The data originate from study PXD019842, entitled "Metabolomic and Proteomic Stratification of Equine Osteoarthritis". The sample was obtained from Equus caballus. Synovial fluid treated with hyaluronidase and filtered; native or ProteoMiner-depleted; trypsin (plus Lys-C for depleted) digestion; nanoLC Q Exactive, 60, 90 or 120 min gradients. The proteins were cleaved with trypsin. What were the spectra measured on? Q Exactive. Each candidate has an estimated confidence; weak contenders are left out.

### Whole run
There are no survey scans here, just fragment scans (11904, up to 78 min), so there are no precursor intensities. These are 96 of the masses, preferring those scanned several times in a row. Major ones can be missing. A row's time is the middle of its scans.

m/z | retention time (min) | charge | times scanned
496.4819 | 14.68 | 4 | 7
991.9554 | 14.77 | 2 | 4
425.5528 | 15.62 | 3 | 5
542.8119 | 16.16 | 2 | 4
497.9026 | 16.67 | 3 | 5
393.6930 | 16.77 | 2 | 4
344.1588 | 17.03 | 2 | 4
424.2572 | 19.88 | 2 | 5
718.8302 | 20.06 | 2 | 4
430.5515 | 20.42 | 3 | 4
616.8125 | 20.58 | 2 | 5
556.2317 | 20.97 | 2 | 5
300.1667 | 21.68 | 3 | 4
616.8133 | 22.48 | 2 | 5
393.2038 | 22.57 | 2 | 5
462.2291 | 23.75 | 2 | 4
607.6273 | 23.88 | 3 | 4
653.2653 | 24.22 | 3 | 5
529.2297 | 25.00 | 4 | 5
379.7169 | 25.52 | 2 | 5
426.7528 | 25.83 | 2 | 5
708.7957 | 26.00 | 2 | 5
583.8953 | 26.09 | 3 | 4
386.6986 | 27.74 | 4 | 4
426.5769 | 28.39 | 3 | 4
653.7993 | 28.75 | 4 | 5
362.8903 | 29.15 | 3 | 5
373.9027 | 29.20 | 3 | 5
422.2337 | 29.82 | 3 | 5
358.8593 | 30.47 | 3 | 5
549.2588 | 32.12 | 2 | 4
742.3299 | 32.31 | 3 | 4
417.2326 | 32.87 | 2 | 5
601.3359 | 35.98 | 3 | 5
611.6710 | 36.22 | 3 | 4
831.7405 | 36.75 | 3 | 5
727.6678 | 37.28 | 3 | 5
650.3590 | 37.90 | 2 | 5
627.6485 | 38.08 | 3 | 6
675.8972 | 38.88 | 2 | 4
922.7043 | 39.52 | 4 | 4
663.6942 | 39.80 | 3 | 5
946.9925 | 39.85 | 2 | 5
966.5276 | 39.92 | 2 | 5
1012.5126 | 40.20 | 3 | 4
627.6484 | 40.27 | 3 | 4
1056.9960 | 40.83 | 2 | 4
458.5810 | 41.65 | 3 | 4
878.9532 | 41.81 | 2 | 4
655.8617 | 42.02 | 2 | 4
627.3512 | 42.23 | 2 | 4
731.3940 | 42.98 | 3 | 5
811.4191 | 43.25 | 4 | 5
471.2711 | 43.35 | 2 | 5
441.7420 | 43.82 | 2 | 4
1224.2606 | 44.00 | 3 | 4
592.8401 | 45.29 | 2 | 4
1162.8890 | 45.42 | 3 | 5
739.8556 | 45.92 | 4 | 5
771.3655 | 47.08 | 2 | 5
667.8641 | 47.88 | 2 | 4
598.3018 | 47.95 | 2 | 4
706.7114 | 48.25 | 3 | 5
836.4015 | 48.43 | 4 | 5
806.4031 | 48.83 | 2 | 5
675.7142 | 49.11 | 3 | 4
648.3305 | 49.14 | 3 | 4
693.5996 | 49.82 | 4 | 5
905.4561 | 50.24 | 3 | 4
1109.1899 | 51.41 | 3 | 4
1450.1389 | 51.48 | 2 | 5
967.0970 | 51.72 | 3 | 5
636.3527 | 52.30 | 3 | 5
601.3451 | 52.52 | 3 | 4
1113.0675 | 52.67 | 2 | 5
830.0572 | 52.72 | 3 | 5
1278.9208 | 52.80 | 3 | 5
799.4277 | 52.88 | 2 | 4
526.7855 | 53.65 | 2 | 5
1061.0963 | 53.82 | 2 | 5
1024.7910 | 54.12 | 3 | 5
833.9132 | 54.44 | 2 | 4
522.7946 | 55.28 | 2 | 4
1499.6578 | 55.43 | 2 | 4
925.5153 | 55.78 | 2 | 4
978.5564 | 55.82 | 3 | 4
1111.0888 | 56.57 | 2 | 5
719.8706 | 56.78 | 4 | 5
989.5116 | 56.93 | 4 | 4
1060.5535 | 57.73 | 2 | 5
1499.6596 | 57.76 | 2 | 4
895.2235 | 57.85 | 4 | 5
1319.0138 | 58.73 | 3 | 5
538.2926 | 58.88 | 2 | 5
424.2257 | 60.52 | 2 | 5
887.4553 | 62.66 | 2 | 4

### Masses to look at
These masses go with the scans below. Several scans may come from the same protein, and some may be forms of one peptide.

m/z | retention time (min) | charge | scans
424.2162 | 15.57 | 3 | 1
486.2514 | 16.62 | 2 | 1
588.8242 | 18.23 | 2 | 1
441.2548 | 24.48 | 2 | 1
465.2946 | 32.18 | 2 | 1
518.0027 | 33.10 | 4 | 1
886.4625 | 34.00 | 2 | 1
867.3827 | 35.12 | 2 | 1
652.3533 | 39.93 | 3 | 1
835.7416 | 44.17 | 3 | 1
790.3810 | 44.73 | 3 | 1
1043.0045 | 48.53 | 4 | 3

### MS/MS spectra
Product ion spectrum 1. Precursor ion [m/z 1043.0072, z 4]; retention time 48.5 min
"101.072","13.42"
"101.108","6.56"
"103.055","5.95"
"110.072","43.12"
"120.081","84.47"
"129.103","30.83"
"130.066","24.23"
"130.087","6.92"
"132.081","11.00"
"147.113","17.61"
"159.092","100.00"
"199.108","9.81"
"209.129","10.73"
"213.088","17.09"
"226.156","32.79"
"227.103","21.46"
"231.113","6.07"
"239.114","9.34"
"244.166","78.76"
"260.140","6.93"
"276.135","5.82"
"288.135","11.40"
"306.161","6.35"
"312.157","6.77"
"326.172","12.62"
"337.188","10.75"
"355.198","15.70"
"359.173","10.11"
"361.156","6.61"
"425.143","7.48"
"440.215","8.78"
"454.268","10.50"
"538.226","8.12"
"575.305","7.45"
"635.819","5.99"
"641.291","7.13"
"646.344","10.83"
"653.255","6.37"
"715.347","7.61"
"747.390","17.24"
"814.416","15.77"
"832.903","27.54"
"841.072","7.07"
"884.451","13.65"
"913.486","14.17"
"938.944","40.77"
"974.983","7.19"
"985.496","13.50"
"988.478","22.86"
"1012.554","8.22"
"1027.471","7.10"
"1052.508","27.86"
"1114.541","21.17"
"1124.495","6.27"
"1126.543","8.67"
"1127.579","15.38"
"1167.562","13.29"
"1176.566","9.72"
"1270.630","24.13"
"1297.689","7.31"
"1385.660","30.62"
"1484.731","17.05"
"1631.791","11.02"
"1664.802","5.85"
Possible identities:
1. KPEVTC(cam)VVVDLGHDDPDVQFTWFVDGVETHTATTEPK, 99%
Ion assignments: {"immonium Q": 101.072, "a1": 101.108, "immonium H": 110.072, "immonium F": 120.081, "y1-H2O": 129.103, "y1-NH3": 130.087, "y1": 147.113, "immonium W": 159.092, "PE-CO internal": 199.108, "b2-NH3": 209.129, "DP internal": 213.088, "b2": 226.156, "PE internal": 227.103, "TH internal": 239.114, "y2": 244.166, "TW-CO internal": 260.140, "QF internal": 276.135, "TW internal": 288.135, "PDV internal": 312.157, "PEV internal": 326.172, "b3-H2O": 337.188, "b3": 355.198, "C(cam)VV internal": 359.173, "VTC(cam) internal": 361.156, "GHDD internal": 425.143, "PDVQ internal": 440.215, "b4": 454.268, "y5": 575.305, "y12^2+": 635.819, "y6": 646.344, "b6": 715.347, "y7": 747.390, "b7": 814.416, "b15^2+": 832.903, "y8": 884.451, "b8": 913.486, "b17^2+": 938.944, "y9": 985.496, "b18^2+": 988.478, "b9": 1012.554, "b19^2+": 1052.508, "y10": 1114.541, "b10": 1127.579, "b21-H2O^2+": 1167.562, "b21^2+": 1176.566, "y12": 1270.630, "b12": 1297.689, "y13": 1385.660, "y14": 1484.731, "y15": 1631.791, "b15": 1664.802}

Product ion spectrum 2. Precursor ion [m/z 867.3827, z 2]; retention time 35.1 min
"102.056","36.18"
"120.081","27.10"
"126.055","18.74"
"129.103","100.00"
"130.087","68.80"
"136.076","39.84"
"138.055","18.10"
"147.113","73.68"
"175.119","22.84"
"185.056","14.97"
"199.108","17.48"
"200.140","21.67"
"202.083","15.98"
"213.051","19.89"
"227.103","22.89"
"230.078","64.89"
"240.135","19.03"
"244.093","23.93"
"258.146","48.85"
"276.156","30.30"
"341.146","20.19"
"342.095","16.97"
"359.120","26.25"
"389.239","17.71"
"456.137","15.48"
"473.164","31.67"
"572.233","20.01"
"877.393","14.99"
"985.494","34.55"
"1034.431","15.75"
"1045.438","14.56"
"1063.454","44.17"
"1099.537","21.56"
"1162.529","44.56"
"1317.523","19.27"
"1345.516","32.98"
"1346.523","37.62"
Possible identities:
1. DNENVVGEYSSELEK plus a sodium ion in place of a proton (+21.982 Da), site not determined, 90%
Ion assignments: {"immonium E": 102.056, "y1-H2O": 129.103, "y1-NH3": 130.087, "immonium Y": 136.076, "y1": 147.113, "a2": 202.083, "b2-NH3": 213.051, "b2": 230.078, "NE internal": 244.093, "y2-H2O": 258.146, "y2": 276.156, "b3-NH3": 342.095, "b3": 359.120, "y3": 389.239, "b4-NH3": 456.137, "b4": 473.164, "b5": 572.233, "y7": 877.393, "y9-H2O": 1045.438, "y9": 1063.454, "y10": 1162.529, "a12": 1317.523, "b12": 1345.516, "b12 M+1": 1346.523}

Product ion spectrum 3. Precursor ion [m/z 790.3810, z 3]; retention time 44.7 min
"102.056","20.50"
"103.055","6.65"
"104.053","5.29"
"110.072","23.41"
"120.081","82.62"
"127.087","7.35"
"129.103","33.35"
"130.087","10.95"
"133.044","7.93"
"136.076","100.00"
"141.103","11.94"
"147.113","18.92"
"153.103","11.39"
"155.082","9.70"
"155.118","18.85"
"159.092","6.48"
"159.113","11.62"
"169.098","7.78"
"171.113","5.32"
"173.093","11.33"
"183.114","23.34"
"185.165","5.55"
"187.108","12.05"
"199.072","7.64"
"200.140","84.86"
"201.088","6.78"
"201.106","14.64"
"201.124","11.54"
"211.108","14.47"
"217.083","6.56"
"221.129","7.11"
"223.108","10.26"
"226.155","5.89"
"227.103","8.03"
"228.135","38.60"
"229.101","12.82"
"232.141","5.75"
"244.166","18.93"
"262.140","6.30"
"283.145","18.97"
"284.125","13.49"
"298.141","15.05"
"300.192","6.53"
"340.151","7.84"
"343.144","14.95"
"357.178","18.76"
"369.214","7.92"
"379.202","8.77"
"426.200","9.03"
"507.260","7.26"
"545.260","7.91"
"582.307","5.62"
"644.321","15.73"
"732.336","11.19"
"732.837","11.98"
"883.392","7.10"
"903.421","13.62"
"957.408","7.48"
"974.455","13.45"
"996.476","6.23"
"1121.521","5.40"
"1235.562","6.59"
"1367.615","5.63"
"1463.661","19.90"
Possible identities:
1. NLESVLSYPMNFAC(cam)VHQTMK, 99%
Ion assignments: {"immonium E": 102.056, "immonium M": 104.053, "immonium H": 110.072, "immonium F": 120.081, "y1-H2O": 129.103, "y1-NH3": 130.087, "immonium C(cam)": 133.044, "immonium Y": 136.076, "y1": 147.113, "SV-CO internal": 159.113, "SV-H2O internal": 169.098, "LS-H2O internal": 183.114, "SV internal": 187.108, "ES-H2O internal": 199.072, "a2": 200.140, "PM-CO internal": 201.106, "LS internal": 201.124, "b2-NH3": 211.108, "ES internal": 217.083, "b2": 228.135, "PM internal": 229.101, "SVL internal": 300.192, "b3-NH3": 340.151, "PMN internal": 343.144, "b3": 357.178, "y3": 379.202, "b4-H2O": 426.200, "y4": 507.260, "y5": 644.321, "y12^2+": 732.336, "y12^2+ M+1": 732.837, "y7": 903.421, "y8": 974.455, "y9": 1121.521, "y10": 1235.562, "y12": 1463.661}

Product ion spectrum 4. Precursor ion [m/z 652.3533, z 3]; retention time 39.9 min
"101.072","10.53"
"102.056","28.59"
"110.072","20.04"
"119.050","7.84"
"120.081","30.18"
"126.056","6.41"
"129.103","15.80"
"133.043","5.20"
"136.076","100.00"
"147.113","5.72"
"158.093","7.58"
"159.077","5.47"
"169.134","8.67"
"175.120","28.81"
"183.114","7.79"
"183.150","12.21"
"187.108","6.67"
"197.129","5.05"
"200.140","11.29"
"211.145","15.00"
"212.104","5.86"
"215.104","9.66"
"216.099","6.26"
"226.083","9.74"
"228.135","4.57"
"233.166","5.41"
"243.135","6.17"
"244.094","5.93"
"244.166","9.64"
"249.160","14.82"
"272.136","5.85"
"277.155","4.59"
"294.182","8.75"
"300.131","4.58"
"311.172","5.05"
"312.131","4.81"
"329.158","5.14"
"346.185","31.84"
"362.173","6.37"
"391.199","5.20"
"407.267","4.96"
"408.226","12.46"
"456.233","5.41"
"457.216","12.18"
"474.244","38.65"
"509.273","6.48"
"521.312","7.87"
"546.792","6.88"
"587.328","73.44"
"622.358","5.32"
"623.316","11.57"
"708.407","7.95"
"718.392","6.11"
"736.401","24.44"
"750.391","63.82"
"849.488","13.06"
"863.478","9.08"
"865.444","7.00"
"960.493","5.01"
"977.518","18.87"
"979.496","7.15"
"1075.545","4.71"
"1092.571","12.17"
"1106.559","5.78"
Possible identities:
1. IPPVNTNLENLYLQGNR, 99%
Ion assignments: {"immonium Q": 101.072, "immonium E": 102.056, "immonium Y": 136.076, "y1-NH3": 158.093, "PV-CO internal": 169.134, "y1": 175.120, "a2": 183.150, "PV internal": 197.129, "NL-CO internal": 200.140, "b2": 211.145, "NT internal": 216.099, "EN-H2O internal": 226.083, "NL internal": 228.135, "LE internal": 243.135, "EN internal": 244.094, "LY-CO internal": 249.160, "y2-NH3": 272.136, "LY internal": 277.155, "PPV internal": 294.182, "QGN internal": 300.131, "PVN internal": 311.172, "y3-NH3": 329.158, "y3": 346.185, "NLY internal": 391.199, "b4": 407.267, "PPVN internal": 408.226, "y4-H2O": 456.233, "y4-NH3": 457.216, "y4": 474.244, "PPVNT internal": 509.273, "b5": 521.312, "y5": 587.328, "b6": 622.358, "PPVNTN internal": 623.316, "a7": 708.407, "b7-H2O": 718.392, "b7": 736.401, "y6": 750.391, "b8": 849.488, "y7": 863.478, "y8-NH3": 960.493, "y8": 977.518, "b10-NH3": 1075.545, "b10": 1092.571, "y9": 1106.559}

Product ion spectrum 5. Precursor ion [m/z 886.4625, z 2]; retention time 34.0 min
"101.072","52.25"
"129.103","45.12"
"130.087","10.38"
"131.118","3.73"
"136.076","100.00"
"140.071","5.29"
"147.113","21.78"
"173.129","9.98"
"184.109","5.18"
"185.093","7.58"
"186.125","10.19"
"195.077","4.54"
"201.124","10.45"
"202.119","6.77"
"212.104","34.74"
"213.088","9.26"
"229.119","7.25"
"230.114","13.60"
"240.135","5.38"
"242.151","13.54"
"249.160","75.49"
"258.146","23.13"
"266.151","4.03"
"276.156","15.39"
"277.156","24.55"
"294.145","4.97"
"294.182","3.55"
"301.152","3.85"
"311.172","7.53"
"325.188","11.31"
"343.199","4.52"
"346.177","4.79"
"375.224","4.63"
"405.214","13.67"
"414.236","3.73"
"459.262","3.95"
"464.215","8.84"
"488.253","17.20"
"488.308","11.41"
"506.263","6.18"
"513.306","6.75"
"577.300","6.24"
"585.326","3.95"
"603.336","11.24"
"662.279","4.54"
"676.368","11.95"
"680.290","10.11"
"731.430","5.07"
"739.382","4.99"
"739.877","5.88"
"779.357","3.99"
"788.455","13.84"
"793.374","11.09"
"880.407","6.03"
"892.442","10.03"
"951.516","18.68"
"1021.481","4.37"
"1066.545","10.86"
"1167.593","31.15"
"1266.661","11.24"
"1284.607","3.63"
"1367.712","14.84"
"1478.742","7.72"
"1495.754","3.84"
Possible identities:
1. YLQTVTDYGKDLVEK, 99%
Ion assignments: {"immonium Q": 101.072, "y1-H2O": 129.103, "y1-NH3": 130.087, "immonium Y": 136.076, "y1": 147.113, "TV-CO internal": 173.129, "GK internal": 186.125, "TV internal": 201.124, "QT-CO internal": 202.119, "QT-H2O internal": 212.104, "DL internal": 229.119, "QT internal": 230.114, "LQ internal": 242.151, "a2": 249.160, "y2-H2O": 258.146, "y2": 276.156, "b2": 277.156, "GKD internal": 301.152, "LQT-H2O internal": 325.188, "LQT internal": 343.199, "y3": 375.224, "b3": 405.214, "GKDL internal": 414.236, "DYGK internal": 464.215, "b4-H2O": 488.253, "y4": 488.308, "b4": 506.263, "y5-H2O": 585.326, "y5": 603.336, "y6": 731.430, "y13-H2O^2+": 739.382, "b13-H2O^2+": 739.877, "y7": 788.455, "y8": 951.516, "y9": 1066.545, "y10": 1167.593, "y11": 1266.661, "b11": 1284.607, "y12": 1367.712}

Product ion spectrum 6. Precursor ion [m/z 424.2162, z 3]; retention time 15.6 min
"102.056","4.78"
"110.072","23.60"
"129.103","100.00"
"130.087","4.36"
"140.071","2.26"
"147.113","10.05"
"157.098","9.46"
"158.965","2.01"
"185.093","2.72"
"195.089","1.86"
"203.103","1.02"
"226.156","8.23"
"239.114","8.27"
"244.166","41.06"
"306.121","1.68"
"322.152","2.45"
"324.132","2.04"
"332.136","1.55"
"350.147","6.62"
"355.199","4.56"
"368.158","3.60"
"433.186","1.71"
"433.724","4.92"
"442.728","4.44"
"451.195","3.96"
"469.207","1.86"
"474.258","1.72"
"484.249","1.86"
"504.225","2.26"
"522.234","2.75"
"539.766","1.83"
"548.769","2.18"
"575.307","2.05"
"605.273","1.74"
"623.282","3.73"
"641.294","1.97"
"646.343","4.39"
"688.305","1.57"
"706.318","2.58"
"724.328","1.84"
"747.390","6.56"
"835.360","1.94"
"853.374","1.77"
Compared with scan 1, the neutral mass is about 2898.37 Da lighter. Shared peaks include that scan's y1, y2, y5, y6 and y7.
Possible identities:
1. GVETHTATTEPK, 99%
Ion assignments: {"immonium E": 102.056, "immonium H": 110.072, "a2": 129.103, "y1-NH3": 130.087, "y1": 147.113, "b2": 157.098, "TT-H2O internal": 185.093, "TT internal": 203.103, "y2-H2O": 226.156, "TH internal": 239.114, "y2": 244.166, "ETH-H2O internal": 350.147, "y3-H2O": 355.199, "ETH internal": 368.158, "y8-H2O^2+": 433.724, "y8^2+": 442.728, "ETHT internal": 469.207, "y4": 474.258, "y9-H2O^2+": 484.249, "y10-H2O^2+": 548.769, "y5": 575.307, "y6": 646.343, "y7": 747.390}

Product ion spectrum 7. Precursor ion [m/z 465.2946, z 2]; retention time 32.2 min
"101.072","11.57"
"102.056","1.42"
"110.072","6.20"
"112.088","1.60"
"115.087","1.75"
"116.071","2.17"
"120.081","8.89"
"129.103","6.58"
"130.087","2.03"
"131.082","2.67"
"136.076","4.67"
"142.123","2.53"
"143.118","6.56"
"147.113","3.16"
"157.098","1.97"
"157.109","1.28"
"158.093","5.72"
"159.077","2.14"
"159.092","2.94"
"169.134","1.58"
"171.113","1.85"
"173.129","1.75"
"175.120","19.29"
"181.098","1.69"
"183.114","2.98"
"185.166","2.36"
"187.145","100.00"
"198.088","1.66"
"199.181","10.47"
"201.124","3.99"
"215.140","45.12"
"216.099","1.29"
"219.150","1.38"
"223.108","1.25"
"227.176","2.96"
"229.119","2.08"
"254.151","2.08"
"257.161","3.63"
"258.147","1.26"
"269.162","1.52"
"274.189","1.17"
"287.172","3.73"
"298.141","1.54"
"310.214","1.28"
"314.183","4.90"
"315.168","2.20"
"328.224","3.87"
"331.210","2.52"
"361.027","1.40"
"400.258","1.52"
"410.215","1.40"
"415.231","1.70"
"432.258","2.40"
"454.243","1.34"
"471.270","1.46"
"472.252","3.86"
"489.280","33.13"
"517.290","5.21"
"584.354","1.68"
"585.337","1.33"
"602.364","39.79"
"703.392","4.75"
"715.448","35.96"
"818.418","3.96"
Possible identities:
1. TILIE(cam)RK, 20%
2. TLILE(cam)RK, 20%
3. something unlisted, 60%
The sequence fits with Ile and with Leu.
Ion assignments (first sequence): {"immonium R-NH3": 112.088, "y1-H2O": 129.103, "y1-NH3": 130.087, "y1": 147.113, "a2": 187.145, "IL-CO internal": 199.181, "b2": 215.140, "IL internal": 227.176, "b3-H2O": 310.214, "b3": 328.224, "y3-H2O": 471.270, "y3-NH3": 472.252, "y3": 489.280, "y4-H2O": 584.354, "y4-NH3": 585.337, "y4": 602.364, "y5": 715.448}

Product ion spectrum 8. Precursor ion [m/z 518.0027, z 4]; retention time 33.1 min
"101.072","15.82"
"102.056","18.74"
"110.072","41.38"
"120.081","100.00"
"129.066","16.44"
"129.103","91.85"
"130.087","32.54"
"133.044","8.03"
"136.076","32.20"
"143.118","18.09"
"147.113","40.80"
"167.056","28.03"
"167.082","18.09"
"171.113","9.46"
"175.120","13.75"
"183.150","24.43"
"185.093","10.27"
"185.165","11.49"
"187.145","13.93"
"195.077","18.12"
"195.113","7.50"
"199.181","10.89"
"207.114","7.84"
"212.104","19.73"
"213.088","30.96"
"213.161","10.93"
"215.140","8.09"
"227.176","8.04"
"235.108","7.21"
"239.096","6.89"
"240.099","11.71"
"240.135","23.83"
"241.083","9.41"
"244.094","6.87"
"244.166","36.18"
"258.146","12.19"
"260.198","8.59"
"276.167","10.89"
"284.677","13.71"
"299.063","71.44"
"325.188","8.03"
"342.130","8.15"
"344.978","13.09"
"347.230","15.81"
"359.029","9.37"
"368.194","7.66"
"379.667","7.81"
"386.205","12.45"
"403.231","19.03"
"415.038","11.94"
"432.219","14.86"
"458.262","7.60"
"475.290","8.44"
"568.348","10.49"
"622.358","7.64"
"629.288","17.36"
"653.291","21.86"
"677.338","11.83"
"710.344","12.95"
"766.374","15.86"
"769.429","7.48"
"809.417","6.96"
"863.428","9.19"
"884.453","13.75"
Possible identities:
1. KEQQDSPDEKDFFQSLK, 99%
Ion assignments: {"immonium Q": 101.072, "immonium E": 102.056, "immonium F": 120.081, "y1-H2O": 129.103, "y1-NH3": 130.087, "y1": 147.113, "b3-NH3^2+": 185.093, "b2-H2O": 240.135, "b2": 258.146, "y2": 260.198, "PDE internal": 342.130, "y3": 347.230, "b3-H2O": 368.194, "b3": 386.205, "y4-NH3": 458.262, "y4": 475.290, "y5": 622.358, "b5": 629.288, "y11^2+": 677.338, "y6": 769.429, "y7": 884.453}

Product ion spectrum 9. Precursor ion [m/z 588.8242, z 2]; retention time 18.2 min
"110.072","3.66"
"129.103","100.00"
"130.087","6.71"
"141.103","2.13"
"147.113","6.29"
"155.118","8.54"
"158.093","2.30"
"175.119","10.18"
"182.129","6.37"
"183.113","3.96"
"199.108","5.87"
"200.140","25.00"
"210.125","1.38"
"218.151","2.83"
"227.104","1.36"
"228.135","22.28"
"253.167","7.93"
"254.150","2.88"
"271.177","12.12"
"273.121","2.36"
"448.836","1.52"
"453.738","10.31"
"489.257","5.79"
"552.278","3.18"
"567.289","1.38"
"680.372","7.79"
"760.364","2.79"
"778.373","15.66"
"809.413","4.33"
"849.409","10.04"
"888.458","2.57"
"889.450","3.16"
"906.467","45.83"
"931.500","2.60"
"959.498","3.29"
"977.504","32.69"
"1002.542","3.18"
Possible identities: unknown

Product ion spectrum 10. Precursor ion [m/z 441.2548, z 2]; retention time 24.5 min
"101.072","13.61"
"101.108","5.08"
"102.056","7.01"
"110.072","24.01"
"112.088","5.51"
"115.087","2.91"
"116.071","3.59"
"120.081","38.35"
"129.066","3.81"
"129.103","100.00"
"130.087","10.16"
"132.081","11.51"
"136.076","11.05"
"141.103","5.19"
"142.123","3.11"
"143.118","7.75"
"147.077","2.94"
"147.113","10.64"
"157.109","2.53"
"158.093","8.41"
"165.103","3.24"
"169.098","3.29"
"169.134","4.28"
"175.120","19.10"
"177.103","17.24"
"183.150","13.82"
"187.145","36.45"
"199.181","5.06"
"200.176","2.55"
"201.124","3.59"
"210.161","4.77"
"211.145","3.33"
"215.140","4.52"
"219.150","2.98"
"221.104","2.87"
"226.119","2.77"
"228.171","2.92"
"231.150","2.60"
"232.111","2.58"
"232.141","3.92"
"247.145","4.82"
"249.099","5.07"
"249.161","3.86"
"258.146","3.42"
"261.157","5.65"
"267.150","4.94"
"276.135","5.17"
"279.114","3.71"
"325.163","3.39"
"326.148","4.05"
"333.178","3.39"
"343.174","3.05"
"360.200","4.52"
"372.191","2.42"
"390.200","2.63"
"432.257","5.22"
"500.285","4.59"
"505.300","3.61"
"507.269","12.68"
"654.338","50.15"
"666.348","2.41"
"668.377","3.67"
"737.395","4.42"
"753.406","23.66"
Possible identities:
1. KVFFQGR, 99%
Ion assignments: {"immonium Q": 101.072, "a1": 101.108, "immonium R-NH3": 112.088, "immonium F": 120.081, "y1-H2O": 157.109, "y1-NH3": 158.093, "y1": 175.120, "a2": 200.176, "b2-H2O": 210.161, "b2-NH3": 211.145, "b2": 228.171, "y2": 232.141, "y3-NH3": 343.174, "y3": 360.200, "y4": 507.269, "y5": 654.338, "y6": 753.406}

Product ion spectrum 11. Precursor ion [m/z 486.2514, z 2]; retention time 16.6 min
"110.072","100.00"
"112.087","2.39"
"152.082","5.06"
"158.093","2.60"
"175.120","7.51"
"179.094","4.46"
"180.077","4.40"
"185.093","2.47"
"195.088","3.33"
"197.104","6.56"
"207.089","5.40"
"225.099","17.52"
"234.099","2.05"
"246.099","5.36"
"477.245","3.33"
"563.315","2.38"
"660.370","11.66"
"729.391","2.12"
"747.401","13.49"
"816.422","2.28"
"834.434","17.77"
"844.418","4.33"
Possible identities:
1. HSSTALAQ(deam)R, 90%
Ion assignments: {"immonium H": 110.072, "immonium R-NH3": 112.087, "y1-NH3": 158.093, "y1": 175.120, "a2": 197.104, "b2": 225.099, "precursor-H2O^2+": 477.245, "y6": 660.370, "y7-H2O": 729.391, "y7": 747.401, "y8-H2O": 816.422, "y8": 834.434}

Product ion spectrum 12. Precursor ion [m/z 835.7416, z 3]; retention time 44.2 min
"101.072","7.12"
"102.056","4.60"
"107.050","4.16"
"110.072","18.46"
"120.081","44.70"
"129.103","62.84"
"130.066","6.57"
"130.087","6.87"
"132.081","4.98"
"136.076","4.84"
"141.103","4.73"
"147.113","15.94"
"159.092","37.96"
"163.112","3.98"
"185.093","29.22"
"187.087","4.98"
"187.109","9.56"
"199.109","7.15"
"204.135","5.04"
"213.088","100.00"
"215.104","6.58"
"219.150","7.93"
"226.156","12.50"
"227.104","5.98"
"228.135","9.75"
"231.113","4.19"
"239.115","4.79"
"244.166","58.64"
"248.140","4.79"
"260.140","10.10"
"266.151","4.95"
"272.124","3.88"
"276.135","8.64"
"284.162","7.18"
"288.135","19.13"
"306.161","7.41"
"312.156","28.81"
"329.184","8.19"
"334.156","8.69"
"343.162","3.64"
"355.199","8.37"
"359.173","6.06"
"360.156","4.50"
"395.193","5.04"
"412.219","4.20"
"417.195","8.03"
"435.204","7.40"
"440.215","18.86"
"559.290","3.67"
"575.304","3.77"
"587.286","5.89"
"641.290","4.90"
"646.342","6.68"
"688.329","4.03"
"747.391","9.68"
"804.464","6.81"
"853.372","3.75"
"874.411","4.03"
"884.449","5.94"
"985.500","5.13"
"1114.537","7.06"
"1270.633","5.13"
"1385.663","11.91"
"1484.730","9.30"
Compared with scan 6, this peptide measures about 1234.58 Da heavier. Shared peaks include scan 6's y1, y2, y5, y6 and y7.
Possible identities:
1. PDVQFTWFVDGVETHTATTEPK, 99%
Ion assignments: {"immonium Q": 101.072, "immonium E": 102.056, "immonium H": 110.072, "immonium F": 120.081, "y1-H2O": 129.103, "y1-NH3": 130.087, "y1": 147.113, "immonium W": 159.092, "a2": 185.093, "y3^2+": 187.109, "EP-CO internal": 199.109, "b2": 213.088, "DV internal": 215.104, "y2-H2O": 226.156, "EP internal": 227.104, "VQ internal": 228.135, "TH internal": 239.115, "y2": 244.166, "QF-CO internal": 248.140, "TW-CO internal": 260.140, "VDG internal": 272.124, "QF internal": 276.135, "a3": 284.162, "TW internal": 288.135, "WF-CO internal": 306.161, "b3": 312.156, "WF internal": 334.156, "DVQ internal": 343.162, "y3-H2O": 355.199, "a4": 412.219, "FTW-H2O internal": 417.195, "FTW internal": 435.204, "b4": 440.215, "a5": 559.290, "y5": 575.304, "b5": 587.286, "y6": 646.342, "b6": 688.329, "y7": 747.391, "b7": 874.411, "y8": 884.449, "y9": 985.500, "y10": 1114.537, "y12": 1270.633, "y13": 1385.663, "y14": 1484.730}

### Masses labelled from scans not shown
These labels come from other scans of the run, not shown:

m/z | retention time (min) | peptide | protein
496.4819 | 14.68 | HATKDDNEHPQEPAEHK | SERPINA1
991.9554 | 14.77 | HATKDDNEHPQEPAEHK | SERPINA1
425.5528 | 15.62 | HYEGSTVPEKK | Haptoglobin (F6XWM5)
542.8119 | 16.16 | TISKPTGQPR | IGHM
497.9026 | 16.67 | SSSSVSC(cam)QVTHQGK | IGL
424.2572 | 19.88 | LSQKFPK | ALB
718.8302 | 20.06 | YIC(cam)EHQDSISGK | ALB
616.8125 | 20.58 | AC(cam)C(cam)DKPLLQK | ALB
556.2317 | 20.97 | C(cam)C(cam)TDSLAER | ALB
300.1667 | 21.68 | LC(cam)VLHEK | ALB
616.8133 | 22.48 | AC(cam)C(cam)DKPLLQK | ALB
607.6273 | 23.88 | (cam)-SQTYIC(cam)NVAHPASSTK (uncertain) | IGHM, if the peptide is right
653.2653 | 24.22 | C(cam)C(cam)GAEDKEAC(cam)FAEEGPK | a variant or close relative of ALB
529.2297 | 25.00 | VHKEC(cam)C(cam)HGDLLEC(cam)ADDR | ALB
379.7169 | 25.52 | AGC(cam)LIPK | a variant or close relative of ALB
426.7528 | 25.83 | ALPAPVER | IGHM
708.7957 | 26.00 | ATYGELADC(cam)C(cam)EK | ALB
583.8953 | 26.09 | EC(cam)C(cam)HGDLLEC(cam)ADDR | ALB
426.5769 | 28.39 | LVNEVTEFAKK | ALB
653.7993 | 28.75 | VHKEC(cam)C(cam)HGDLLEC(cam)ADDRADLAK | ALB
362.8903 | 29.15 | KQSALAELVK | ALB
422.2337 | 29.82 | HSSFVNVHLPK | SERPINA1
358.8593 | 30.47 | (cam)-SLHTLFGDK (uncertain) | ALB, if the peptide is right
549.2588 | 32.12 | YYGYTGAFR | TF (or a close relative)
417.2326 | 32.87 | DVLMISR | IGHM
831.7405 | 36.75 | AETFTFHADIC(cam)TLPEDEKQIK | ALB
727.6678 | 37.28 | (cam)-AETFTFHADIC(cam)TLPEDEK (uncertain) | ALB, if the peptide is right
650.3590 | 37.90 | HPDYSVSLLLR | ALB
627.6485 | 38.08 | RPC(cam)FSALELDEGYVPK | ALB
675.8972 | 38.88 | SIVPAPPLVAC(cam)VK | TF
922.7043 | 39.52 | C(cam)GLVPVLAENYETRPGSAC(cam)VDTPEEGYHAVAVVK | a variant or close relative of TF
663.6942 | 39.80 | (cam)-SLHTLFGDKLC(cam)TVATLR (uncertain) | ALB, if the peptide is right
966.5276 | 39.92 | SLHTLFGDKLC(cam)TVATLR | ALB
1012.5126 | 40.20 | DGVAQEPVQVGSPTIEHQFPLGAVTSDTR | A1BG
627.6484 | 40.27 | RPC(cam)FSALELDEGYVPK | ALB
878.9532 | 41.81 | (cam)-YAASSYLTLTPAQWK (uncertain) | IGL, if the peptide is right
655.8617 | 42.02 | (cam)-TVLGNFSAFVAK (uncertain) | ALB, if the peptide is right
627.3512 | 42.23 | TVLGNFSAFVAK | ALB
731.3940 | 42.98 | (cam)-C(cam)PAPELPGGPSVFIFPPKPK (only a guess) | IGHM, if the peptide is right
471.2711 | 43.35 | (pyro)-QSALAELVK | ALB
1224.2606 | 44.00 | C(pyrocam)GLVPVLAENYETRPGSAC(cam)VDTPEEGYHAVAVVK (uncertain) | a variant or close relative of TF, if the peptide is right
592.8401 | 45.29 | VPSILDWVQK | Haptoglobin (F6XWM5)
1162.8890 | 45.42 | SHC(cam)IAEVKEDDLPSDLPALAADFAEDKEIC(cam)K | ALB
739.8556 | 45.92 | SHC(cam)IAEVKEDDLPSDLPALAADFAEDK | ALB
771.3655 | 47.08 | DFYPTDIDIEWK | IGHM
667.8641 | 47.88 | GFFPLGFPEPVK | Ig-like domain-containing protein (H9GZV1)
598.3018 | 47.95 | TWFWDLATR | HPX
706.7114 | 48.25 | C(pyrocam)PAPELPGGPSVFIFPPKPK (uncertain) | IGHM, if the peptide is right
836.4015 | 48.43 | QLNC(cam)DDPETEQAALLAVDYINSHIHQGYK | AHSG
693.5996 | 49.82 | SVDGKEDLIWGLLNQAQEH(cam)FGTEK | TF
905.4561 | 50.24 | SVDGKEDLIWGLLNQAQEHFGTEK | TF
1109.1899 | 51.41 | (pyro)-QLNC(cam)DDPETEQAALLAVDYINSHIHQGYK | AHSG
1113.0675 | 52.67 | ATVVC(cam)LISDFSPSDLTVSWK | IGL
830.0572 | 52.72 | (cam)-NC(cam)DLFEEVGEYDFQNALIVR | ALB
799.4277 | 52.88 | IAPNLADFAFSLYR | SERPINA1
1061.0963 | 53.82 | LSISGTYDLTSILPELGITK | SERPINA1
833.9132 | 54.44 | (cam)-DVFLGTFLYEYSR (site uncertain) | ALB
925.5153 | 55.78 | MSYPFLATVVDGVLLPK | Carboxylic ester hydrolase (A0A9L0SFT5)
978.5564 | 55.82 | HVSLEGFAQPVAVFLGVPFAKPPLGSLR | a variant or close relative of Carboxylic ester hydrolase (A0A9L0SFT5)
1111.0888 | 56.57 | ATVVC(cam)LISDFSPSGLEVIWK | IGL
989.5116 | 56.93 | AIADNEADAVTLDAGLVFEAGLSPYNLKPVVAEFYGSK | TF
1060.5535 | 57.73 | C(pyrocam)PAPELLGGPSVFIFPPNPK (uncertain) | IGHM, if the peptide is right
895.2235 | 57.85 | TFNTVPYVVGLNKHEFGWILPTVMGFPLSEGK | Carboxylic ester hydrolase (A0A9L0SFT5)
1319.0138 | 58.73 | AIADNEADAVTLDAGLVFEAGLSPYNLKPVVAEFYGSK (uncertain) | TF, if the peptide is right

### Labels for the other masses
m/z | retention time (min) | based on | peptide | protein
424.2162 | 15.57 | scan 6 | GVETHTATTEPK | IGHM
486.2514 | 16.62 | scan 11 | HSSTALAQ(deam)R | EHMT1
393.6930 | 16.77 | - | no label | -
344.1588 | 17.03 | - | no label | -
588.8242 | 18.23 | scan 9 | no label | -
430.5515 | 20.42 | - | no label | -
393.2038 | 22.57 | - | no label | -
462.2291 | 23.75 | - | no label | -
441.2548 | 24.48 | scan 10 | KVFFQGR | G6PC1
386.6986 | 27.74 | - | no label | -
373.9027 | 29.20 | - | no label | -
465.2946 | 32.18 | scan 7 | TILIE(cam)RK (only a guess) | CCDC40, if the peptide is right
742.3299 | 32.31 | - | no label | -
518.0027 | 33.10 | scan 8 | KEQQDSPDEKDFFQSLK | SERPINF2
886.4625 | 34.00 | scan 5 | YLQTVTDYGKDLVEK | APOA2
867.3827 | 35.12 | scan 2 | DNENVVGEYSSELEK and a sodium ion in place of a proton (+21.982 Da), position not fixed by the fragments | FGB
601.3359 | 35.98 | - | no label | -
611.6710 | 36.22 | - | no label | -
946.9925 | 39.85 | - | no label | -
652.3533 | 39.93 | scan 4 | IPPVNTNLENLYLQGNR | FMOD
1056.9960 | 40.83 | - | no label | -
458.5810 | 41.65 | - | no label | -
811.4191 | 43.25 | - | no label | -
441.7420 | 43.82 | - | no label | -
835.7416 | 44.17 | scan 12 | PDVQFTWFVDGVETHTATTEPK | IGHM
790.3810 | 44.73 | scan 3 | NLESVLSYPMNFAC(cam)VHQTMK | SERPING1
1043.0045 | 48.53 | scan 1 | KPEVTC(cam)VVVDLGHDDPDVQFTWFVDGVETHTATTEPK | IGHM
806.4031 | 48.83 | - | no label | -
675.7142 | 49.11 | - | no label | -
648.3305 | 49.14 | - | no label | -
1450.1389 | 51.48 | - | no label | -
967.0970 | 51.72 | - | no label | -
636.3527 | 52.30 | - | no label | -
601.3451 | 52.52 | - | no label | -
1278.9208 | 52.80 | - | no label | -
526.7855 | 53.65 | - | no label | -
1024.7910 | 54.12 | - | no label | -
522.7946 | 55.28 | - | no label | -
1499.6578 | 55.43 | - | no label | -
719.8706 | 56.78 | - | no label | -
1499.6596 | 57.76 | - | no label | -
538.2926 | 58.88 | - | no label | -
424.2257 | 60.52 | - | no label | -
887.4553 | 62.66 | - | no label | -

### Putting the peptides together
- Scans 1, 6 and 12: 3 peptides of Immunoglobulin heavy constant mu (IGHM, H9GZQ9). These scans cover residues 263-299 of its 525 residues.